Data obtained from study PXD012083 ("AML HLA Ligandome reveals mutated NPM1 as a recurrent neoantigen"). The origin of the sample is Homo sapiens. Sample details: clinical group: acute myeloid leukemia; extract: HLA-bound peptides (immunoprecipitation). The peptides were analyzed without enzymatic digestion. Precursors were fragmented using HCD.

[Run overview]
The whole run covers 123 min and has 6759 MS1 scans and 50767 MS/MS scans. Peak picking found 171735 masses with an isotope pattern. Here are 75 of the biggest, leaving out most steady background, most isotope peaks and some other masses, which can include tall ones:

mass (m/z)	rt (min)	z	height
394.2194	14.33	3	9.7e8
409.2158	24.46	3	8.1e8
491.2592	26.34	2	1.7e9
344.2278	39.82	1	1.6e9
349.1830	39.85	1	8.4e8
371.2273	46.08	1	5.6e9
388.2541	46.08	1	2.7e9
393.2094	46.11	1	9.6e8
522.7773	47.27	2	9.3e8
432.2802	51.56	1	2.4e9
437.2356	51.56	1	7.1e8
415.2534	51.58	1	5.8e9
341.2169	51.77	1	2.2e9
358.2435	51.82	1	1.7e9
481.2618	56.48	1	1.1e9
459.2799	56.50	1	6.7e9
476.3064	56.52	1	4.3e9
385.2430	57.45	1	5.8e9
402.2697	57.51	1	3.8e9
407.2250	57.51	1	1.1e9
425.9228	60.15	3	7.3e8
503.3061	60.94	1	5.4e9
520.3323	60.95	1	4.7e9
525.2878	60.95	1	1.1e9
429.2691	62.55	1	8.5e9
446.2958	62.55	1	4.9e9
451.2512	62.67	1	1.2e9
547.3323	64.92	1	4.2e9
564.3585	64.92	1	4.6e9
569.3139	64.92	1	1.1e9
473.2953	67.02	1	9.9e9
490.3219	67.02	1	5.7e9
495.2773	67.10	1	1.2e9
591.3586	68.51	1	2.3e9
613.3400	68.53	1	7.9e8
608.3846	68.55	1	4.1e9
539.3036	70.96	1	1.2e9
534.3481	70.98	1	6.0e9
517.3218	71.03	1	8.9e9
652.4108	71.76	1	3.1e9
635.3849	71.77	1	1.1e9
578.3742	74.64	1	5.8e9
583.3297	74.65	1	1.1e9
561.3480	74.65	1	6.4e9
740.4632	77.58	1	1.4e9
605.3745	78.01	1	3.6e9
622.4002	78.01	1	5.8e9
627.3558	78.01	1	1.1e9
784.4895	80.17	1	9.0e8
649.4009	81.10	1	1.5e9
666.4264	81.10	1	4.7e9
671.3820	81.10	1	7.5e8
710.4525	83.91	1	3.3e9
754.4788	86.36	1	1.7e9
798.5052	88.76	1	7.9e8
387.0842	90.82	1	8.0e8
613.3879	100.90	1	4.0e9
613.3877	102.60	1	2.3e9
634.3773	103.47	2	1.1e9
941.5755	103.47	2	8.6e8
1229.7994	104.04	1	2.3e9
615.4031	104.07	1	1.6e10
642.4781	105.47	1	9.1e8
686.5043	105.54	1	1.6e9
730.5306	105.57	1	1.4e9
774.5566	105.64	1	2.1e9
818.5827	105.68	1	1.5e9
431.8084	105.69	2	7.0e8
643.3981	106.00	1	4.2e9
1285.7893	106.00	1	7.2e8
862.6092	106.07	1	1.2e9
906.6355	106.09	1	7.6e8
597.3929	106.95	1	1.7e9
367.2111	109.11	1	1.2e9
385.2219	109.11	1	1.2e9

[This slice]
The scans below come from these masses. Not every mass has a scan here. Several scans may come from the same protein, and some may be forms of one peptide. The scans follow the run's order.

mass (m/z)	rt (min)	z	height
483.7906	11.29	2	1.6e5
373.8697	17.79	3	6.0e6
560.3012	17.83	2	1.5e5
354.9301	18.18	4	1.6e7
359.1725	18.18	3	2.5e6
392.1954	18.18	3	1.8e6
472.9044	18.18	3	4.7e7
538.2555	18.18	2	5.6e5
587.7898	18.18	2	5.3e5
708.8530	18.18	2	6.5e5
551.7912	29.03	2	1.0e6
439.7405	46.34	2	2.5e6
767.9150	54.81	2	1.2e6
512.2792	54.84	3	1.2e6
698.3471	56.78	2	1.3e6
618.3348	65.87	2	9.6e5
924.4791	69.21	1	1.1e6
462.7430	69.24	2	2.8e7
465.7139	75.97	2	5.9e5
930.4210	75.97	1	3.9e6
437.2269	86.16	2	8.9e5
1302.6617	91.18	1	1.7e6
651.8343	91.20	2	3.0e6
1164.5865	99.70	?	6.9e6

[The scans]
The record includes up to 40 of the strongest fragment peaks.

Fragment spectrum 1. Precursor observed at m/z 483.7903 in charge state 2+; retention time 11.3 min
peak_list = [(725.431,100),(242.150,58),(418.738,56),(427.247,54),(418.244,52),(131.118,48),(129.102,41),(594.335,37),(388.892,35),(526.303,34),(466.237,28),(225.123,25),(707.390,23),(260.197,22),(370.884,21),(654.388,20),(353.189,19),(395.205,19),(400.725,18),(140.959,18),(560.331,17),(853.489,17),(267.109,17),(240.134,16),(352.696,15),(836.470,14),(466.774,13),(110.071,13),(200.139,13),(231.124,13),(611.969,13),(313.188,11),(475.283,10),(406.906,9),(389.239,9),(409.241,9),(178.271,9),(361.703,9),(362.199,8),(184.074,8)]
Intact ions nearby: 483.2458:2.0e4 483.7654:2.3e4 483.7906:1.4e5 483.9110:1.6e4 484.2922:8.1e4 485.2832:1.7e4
Possible sequences:
- LQAKHEKL, 99%
Source protein: Rho GTPase-activating protein 4 (ARHGAP4, P98171)
Fragment assignments: immonium H 110.07; int AK 200.14; b2-NH3+ 225.12; b2+ 242.15; y2+ 260.20; int HE 267.11; b3+ 313.19; y3+ 389.24; int KHE 395.21; b7-H2O++ 409.24; b7++ 418.24; y7-NH3++ 418.74; y7++ 427.25; parent-NH3++ 475.28; y4+ 526.30; b5-H2O+ 560.33; y5+ 654.39; b6+ 707.39; y6+ 725.43; y7-NH3+ 836.47; y7+ 853.49

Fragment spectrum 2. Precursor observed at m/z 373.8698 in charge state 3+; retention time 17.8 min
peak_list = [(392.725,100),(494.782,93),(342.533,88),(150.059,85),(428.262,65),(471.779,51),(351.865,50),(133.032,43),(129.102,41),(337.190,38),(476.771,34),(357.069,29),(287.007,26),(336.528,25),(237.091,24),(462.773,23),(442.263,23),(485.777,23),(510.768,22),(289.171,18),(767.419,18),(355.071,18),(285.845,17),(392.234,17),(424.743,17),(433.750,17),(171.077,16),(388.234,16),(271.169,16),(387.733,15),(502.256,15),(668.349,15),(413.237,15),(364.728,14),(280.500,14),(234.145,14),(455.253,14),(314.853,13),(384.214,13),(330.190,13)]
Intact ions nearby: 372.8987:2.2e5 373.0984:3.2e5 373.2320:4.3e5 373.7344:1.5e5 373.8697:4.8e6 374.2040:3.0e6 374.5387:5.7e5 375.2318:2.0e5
Possible sequences:
- VDRERKVSM, 99%
Source protein: Casein kinase I isoform epsilon (CSNK1E, P49674)
Fragment assignments: y1+ 150.06; y2+ 237.09; b6-NH3++ 384.21; b6++ 392.73; b7-NH3++ 433.75; b7++ 442.26; b8-H2O++ 476.77; b8++ 485.78; y8-NH3++ 502.26; y8++ 510.77; b6-NH3+ 767.42

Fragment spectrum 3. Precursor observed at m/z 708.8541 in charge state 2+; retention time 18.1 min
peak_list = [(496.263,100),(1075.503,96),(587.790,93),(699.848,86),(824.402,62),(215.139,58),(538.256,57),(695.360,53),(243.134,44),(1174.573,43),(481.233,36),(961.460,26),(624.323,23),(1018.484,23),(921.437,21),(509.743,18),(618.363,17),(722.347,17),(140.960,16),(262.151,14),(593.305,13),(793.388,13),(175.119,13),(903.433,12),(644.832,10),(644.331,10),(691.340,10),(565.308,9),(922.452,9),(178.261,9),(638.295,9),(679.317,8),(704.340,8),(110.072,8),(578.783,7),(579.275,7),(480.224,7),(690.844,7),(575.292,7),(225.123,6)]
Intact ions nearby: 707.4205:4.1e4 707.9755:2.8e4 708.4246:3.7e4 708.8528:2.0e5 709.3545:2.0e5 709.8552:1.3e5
Possible sequences:
- EIVGGHEAQPHSR, 99%
Source protein: Myeloblastin (PRTN3, P24158)
Fragment assignments: immonium H 110.07; y1+ 175.12; a2+ 215.14; b2-H2O+ 225.12; b2+ 243.13; y2+ 262.15; y8++ 481.23; y4+ 496.26; y10++ 538.26; a6+ 565.31; b6-H2O+ 575.29; y11-H2O++ 578.78; y11-NH3++ 579.28; y11++ 587.79; b6+ 593.31; y5+ 624.32; y12++ 644.33; y12++ iso1 644.83; y6+ 695.36; parent-H2O++ 699.85; b7-H2O+ 704.34; b7+ 722.35; b8+ 793.39; y7+ 824.40; b9-H2O+ 903.43; b9+ 921.44; y8+ 961.46; y10+ 1075.50; y11+ 1174.57

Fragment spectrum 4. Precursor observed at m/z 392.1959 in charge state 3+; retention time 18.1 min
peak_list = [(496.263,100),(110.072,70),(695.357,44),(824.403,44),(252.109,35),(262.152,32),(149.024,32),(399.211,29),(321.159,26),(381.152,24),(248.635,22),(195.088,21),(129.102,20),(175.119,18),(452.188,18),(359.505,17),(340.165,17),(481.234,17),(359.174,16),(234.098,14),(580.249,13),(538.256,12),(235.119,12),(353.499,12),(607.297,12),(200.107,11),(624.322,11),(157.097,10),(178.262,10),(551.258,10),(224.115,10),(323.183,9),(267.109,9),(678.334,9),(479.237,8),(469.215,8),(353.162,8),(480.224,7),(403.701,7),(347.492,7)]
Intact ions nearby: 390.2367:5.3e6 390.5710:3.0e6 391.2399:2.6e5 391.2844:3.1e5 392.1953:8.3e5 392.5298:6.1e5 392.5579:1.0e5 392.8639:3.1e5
Relative to scan 3, the neutral mass is about 242.13 Da lighter. Recurring here: scan 3's y1+, y2+, y4+, y5+, y6+, y7+, y8++ and y10++. Shifted by that mass: scan 3's b7+ to 480.22 (b5+ here), b8+ to 551.26 (b6+ here).
Possible sequences:
- VGGHEAQPHSR, 99%
Source protein: Myeloblastin (PRTN3, P24158)
Fragment assignments: immonium H 110.07; a2+ 129.10; b2+ 157.10; y1+ 175.12; int GH 195.09; y3++ 200.11; int PH 235.12; y4++ 248.64; int GGH 252.11; y2+ 262.15; int HE 267.11; y8+++ 321.16; b7++ 340.17; y10+++ 359.17; y10+++ iso1 359.51; int GGHE 381.15; y3+ 399.21; y7-H2O++ 403.70; y4-NH3+ 479.24; b5+ 480.22; y8++ 481.23; y4+ 496.26; y10++ 538.26; b6+ 551.26; y5-NH3+ 607.30; y5+ 624.32; y6-NH3+ 678.33; y6+ 695.36; y7+ 824.40

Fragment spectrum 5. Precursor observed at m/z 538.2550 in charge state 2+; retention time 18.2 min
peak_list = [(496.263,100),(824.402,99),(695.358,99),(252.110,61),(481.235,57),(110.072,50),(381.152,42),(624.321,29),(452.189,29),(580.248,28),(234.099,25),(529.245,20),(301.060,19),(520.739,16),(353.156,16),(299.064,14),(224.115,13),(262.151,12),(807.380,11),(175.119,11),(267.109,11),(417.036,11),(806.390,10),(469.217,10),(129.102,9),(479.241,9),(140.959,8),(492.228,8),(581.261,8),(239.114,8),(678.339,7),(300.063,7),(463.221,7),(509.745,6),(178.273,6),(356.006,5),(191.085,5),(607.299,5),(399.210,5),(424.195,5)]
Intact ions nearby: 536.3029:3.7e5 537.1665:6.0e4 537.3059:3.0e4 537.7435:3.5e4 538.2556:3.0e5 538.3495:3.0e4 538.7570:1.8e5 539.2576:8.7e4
Compared with scan 4, the neutral mass is about 99.07 Da lighter. Recurring here: that scan's y1+, y2+, y3+, y4+, y5+, y6+, y7+ and y8++. Moved by the same mass: that scan's b5+ to 381.15 (b4+ here), b6+ to 452.19 (b5+ here).
Possible sequences:
- GGHEAQPHSR, 99%
Source protein: Myeloblastin (PRTN3, P24158)
Fragment assignments: immonium H 110.07; y1+ 175.12; a3+ 224.12; b3-H2O+ 234.10; int HE-CO 239.11; b3+ 252.11; y2+ 262.15; int HE 267.11; a4+ 353.16; b4+ 381.15; y3+ 399.21; a5+ 424.20; b5+ 452.19; y4-NH3+ 479.24; y8++ 481.24; y4+ 496.26; y9++ 509.75; parent-H2O++ 529.25; b6+ 580.25; y5-NH3+ 607.30; y5+ 624.32; y6-NH3+ 678.34; y6+ 695.36; y7-H2O+ 806.39; y7-NH3+ 807.38; y7+ 824.40

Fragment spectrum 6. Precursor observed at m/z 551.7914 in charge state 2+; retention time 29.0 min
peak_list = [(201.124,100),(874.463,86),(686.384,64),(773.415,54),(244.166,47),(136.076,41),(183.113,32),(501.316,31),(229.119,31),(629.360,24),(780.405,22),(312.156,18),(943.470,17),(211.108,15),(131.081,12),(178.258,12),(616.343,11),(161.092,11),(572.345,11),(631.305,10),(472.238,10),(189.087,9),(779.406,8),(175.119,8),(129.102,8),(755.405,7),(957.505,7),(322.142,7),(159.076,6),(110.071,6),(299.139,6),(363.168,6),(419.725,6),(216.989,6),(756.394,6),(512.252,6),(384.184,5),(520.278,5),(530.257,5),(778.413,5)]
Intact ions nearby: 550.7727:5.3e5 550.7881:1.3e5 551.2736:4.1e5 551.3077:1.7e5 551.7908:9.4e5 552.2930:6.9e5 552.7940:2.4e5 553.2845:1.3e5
Possible sequences:
- EVTSGGSLQPK, 99%
Source protein: tRNA (adenine(58)-N(1))-methyltransferase non-catalytic subunit TRM6 (TRMT6, Q9UJA5)
Fragment assignments: y1-H2O+ 129.10; int TS-CO 161.09; int TS 189.09; a2+ 201.12; b2-H2O+ 211.11; b2+ 229.12; y2+ 244.17; b3-H2O+ 312.16; y5+ 572.35; y6+ 629.36; y7+ 686.38; y8-H2O+ 755.41; y8-NH3+ 756.39; y8+ 773.42; y9+ 874.46
Further peaks fit a co-eluting peptide: SAYYDPKTR/2 at m/z 550.77, with b2+ 159.08; y1+ 175.12; b3+ 322.14; y4+ 501.32; y5+ 616.34; y6+ 779.41

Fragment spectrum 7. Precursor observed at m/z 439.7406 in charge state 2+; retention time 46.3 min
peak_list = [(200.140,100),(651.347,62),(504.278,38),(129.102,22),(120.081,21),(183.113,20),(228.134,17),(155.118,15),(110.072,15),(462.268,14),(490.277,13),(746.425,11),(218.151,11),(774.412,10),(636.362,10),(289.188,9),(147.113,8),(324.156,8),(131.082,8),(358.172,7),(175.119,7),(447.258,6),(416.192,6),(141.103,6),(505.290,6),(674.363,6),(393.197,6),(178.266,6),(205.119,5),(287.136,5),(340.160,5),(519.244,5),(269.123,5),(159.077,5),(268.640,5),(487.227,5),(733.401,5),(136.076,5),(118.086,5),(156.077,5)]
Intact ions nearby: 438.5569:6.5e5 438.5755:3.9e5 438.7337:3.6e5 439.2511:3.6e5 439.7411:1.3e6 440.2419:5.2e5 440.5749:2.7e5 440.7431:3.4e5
Possible sequences:
- NLFGGTAAK, 99%
Source protein: WASH complex subunit 2A (WASHC2A, Q641Q2) (or a close relative)
Fragment assignments: immonium F 120.08; y1-H2O+ 129.10; int GT-CO 131.08; y1+ 147.11; int GT 159.08; a2+ 200.14; y2+ 218.15; b2+ 228.13; int GGTA 287.14; y3+ 289.19; y5+ 447.26; y6+ 504.28; y7+ 651.35; y8-H2O+ 746.43

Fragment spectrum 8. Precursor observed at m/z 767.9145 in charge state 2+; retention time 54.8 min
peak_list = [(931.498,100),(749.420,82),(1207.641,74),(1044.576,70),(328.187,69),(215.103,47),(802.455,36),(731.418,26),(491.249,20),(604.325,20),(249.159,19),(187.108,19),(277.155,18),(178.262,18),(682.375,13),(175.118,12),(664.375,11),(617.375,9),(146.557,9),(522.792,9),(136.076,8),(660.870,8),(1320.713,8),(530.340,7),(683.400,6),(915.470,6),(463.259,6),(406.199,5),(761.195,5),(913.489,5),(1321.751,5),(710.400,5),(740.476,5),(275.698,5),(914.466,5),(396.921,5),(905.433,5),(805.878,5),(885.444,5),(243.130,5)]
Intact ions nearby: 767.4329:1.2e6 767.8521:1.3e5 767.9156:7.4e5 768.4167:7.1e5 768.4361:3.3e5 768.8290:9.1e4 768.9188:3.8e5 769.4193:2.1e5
Possible sequences:
- DVIYIEANSGAVKR, 99%
Source protein: RuvB-like 1 (RUVBL1, Q9Y265)
Fragment assignments: immonium Y 136.08; y1+ 175.12; a2+ 187.11; b2+ 215.10; int IY-CO 249.16; int IY 277.16; b3+ 328.19; int YIE 406.20; b4+ 491.25; y10++ 522.79; y5+ 530.34; b5+ 604.33; y6+ 617.38; y12++ 660.87; y13++ 710.40; y7+ 731.42; y8+ 802.46; y9-H2O+ 913.49; y9-NH3+ 914.47; y9-NH3+ iso1 915.47; y9+ 931.50; y10+ 1044.58; y11+ 1207.64; y12+ 1320.71

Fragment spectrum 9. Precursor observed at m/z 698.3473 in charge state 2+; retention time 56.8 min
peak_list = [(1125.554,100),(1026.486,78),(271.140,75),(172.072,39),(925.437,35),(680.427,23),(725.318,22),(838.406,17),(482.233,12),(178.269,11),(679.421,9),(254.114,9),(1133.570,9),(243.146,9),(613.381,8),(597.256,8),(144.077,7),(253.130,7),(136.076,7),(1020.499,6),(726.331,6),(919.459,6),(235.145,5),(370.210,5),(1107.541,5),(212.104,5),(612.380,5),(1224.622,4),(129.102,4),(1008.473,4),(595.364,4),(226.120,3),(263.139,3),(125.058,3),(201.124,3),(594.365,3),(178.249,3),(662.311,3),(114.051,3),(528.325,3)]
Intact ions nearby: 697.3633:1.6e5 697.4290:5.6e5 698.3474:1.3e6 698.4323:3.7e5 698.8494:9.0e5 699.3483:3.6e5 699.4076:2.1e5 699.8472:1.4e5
Possible sequences:
- NGVVTSIQDRYGS, 99%
Source protein: ADP-ribosylation factor GTPase-activating protein 3 (ARFGAP3, Q9NP61)
Fragment assignments: immonium Y 136.08; a2+ 144.08; b2+ 172.07; int VT 201.12; a3+ 243.15; b3-H2O+ 253.13; b3-NH3+ 254.11; b3+ 271.14; b4+ 370.21; y4+ 482.23; y6+ 725.32; y7+ 838.41; y8+ 925.44; y9-H2O+ 1008.47; y9+ 1026.49; y10-H2O+ 1107.54; y10+ 1125.55; y11+ 1224.62

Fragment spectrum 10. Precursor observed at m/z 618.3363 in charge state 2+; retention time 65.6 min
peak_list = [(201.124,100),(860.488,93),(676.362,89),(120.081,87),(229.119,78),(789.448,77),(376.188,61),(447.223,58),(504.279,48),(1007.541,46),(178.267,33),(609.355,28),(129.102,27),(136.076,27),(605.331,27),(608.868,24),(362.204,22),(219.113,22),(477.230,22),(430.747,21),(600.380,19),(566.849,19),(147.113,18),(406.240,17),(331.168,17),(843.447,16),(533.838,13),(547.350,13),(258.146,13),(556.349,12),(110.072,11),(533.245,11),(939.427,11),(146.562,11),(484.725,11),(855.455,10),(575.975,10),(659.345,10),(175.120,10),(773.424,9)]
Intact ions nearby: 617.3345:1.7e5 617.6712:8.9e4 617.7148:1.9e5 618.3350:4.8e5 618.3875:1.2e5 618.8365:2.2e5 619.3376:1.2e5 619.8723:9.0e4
Possible sequences:
- DLFAIAKDSQK, 99%
Source protein: WASH complex subunit 2A (WASHC2A, Q641Q2) (or a close relative)
Fragment assignments: immonium F 120.08; y1-H2O+ 129.10; y1+ 147.11; a2+ 201.12; int FA 219.11; b2+ 229.12; y2-NH3+ 258.15; y3+ 362.20; b3+ 376.19; y8++ 430.75; b4+ 447.22; y4+ 477.23; y9++ 504.28; y5+ 605.33; y6-NH3+ 659.35; y6+ 676.36; y7+ 789.45; y8+ 860.49

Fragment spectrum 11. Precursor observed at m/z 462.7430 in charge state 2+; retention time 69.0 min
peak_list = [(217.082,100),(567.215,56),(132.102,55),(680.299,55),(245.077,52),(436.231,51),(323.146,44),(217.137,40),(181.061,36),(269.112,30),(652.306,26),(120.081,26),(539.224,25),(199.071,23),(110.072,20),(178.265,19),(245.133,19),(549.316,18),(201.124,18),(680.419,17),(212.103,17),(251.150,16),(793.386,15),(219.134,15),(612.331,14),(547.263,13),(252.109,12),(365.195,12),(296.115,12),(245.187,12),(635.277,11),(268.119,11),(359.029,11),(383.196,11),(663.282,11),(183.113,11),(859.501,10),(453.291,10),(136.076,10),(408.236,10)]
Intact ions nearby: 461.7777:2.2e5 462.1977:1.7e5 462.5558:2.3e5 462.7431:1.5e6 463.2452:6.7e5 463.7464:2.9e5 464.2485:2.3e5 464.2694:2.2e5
Possible sequences:
- DEANHLLL, 95%
Source protein: T-complex protein 1 subunit epsilon (CCT5, P48643)
Fragment assignments: immonium H 110.07; y1+ 132.10; a2+ 217.08; b2+ 245.08; y2+ 245.19; int HL 251.15; int NH 252.11; int ANH 323.15; int NHL 365.20; int ANHL 436.23; a5+ 539.22; b5+ 567.22; a6+ 652.31; b6-NH3+ 663.28; b6+ 680.30; b7+ 793.39

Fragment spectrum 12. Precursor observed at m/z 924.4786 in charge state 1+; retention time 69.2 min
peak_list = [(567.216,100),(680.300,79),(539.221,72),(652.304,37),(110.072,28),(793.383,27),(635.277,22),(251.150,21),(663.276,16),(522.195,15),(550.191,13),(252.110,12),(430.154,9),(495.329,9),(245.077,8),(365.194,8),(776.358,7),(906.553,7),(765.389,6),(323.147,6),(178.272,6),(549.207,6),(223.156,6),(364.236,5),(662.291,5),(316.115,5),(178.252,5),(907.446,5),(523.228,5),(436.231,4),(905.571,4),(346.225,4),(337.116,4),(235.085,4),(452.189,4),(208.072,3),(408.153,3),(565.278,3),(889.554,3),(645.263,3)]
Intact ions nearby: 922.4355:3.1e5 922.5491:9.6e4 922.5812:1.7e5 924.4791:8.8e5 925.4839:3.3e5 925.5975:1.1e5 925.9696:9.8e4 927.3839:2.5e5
The same neutral mass as scan 11, in a different charge state and at about the same time. The peaks in common include scan 11's b2+, b5+, b6+ and b7+.
Possible sequences:
- DEANHLLL, 99%
Source protein: T-complex protein 1 subunit epsilon (CCT5, P48643)
Fragment assignments: immonium H 110.07; int HL-CO 223.16; b2+ 245.08; int HL 251.15; int NH 252.11; b3+ 316.12; int ANH 323.15; int HLL 364.24; int NHL 365.19; b4+ 430.15; int ANHL 436.23; int EANH 452.19; y4+ 495.33; a5+ 539.22; b5-H2O+ 549.21; b5-NH3+ 550.19; b5+ 567.22; a6+ 652.30; b6-H2O+ 662.29; b6-NH3+ 663.28; b6+ 680.30; a7+ 765.39; b7-NH3+ 776.36; b7+ 793.38; parent-NH3+ 907.45

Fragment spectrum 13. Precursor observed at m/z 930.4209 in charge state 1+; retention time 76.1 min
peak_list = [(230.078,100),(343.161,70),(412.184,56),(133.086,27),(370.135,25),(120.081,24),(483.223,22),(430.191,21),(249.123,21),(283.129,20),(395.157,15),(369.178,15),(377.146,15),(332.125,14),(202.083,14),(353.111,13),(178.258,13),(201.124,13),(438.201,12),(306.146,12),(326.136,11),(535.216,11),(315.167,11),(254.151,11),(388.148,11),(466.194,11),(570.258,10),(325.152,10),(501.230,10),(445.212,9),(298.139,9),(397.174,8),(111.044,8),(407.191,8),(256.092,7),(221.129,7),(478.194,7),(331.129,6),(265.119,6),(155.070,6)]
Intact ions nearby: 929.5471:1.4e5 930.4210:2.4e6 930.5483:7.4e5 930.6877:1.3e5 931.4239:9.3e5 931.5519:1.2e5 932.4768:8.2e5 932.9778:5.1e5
Possible sequences:
- NDISAFTY, 99%
Source protein: Solute carrier family 12 member 7 (SLC12A7, Q9Y666)
Fragment assignments: immonium F 120.08; int IS 201.12; a2+ 202.08; int FT-CO 221.13; b2+ 230.08; int FT 249.12; y2-H2O+ 265.12; y2+ 283.13; int SAF 306.15; a3+ 315.17; b3+ 343.16; int SAFT 407.19; b4-H2O+ 412.18; b4+ 430.19; b5-H2O+ 483.22; b5+ 501.23; y5-H2O+ 570.26

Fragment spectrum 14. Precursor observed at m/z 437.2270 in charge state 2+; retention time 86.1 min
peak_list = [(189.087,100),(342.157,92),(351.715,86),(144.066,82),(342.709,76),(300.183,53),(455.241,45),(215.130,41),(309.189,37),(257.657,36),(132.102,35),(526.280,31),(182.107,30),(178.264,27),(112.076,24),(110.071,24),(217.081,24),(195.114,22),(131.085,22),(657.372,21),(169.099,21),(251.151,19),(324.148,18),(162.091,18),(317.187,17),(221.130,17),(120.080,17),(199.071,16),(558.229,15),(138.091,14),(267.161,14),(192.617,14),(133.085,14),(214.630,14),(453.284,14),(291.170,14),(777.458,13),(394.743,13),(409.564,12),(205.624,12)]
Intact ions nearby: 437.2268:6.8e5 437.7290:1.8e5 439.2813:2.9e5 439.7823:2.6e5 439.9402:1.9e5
Possible sequences:
- DTGFHLAL, 70%
Source protein: Rho GTPase-activating protein 4 (ARHGAP4, P98171), if the peptide is right
Fragment assignments: immonium H 110.07; immonium F 120.08; y1+ 132.10; a2+ 189.09; b2-H2O+ 199.07; b2+ 217.08; int GFH 342.16; y4+ 453.28; int GFHL 455.24; b5+ 558.23; y6+ 657.37

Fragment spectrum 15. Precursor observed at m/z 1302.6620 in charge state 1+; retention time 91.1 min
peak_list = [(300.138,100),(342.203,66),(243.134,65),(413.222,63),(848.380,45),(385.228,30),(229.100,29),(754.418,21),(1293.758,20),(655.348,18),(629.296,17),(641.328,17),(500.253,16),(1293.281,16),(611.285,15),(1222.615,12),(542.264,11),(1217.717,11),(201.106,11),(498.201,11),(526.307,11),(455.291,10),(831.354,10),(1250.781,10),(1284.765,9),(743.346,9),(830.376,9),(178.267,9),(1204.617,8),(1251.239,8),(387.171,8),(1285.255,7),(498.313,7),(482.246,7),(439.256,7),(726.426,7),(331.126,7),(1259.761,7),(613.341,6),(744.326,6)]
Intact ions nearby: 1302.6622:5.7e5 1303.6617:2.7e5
Possible sequences:
- LEVIPMALSENS, 90%
Source protein: T-complex protein 1 subunit epsilon (CCT5, P48643)
Fragment assignments: b2+ 243.13; int PMA 300.14; y3-H2O+ 331.13; b3+ 342.20; int IPMA 413.22; int EVIP 439.26; b4+ 455.29; int PMALS 500.25; int PMALSE 629.30; a7+ 726.43; b7+ 754.42; y8-H2O+ 830.38; y8-NH3+ 831.35; y8+ 848.38

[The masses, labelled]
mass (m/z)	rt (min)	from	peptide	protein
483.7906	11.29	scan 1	LQAKHEKL	ARHGAP4
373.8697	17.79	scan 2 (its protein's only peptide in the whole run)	VDRERKVSM	CSNK1E (rests on one peptide)
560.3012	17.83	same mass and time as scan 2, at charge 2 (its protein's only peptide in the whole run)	VDRERKVSM	CSNK1E (rests on one peptide)
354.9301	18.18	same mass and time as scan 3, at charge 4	EIVGGHEAQPHSR	PRTN3
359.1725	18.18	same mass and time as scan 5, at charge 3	GGHEAQPHSR	PRTN3
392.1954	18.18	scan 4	VGGHEAQPHSR	PRTN3
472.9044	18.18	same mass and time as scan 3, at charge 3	EIVGGHEAQPHSR	PRTN3
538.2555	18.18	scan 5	GGHEAQPHSR	PRTN3
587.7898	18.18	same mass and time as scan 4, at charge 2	VGGHEAQPHSR	PRTN3
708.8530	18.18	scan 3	EIVGGHEAQPHSR	PRTN3
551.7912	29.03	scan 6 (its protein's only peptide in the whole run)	EVTSGGSLQPK	TRMT6 (rests on one peptide)
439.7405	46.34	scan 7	NLFGGTAAK	WASHC2A (or a close relative)
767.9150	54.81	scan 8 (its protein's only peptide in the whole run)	DVIYIEANSGAVKR	RUVBL1 (rests on one peptide)
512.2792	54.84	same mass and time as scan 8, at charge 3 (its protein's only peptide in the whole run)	DVIYIEANSGAVKR	RUVBL1 (rests on one peptide)
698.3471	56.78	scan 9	NGVVTSIQDRYGS	ARFGAP3
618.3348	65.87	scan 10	DLFAIAKDSQK	WASHC2A (or a close relative)
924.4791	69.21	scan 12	DEANHLLL	CCT5
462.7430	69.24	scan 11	DEANHLLL	CCT5
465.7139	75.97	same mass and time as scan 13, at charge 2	NDISAFTY	SLC12A7
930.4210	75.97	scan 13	NDISAFTY	SLC12A7
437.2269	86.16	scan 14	DTGFHLAL (uncertain)	ARHGAP4, if the peptide is right
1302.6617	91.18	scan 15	LEVIPMALSENS	CCT5
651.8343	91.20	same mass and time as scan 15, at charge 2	LEVIPMALSENS	CCT5
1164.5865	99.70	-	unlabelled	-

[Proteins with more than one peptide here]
- Scans 3, 4 and 5: 3 peptides of Myeloblastin (PRTN3, P24158). These scans cover residues 27-39 of its 256 residues.
- Scans 7 and 10: 2 peptides of WASH complex subunit 2A (WASHC2A, Q641Q2). These scans cover residues 581-589 and 672-682 of its 1341 residues. Each could also come from a close relative.
- Scans 11, 12 and 15: 2 peptides of T-complex protein 1 subunit epsilon (CCT5, P48643). These scans cover residues 308-315 and 455-466 of its 541 residues.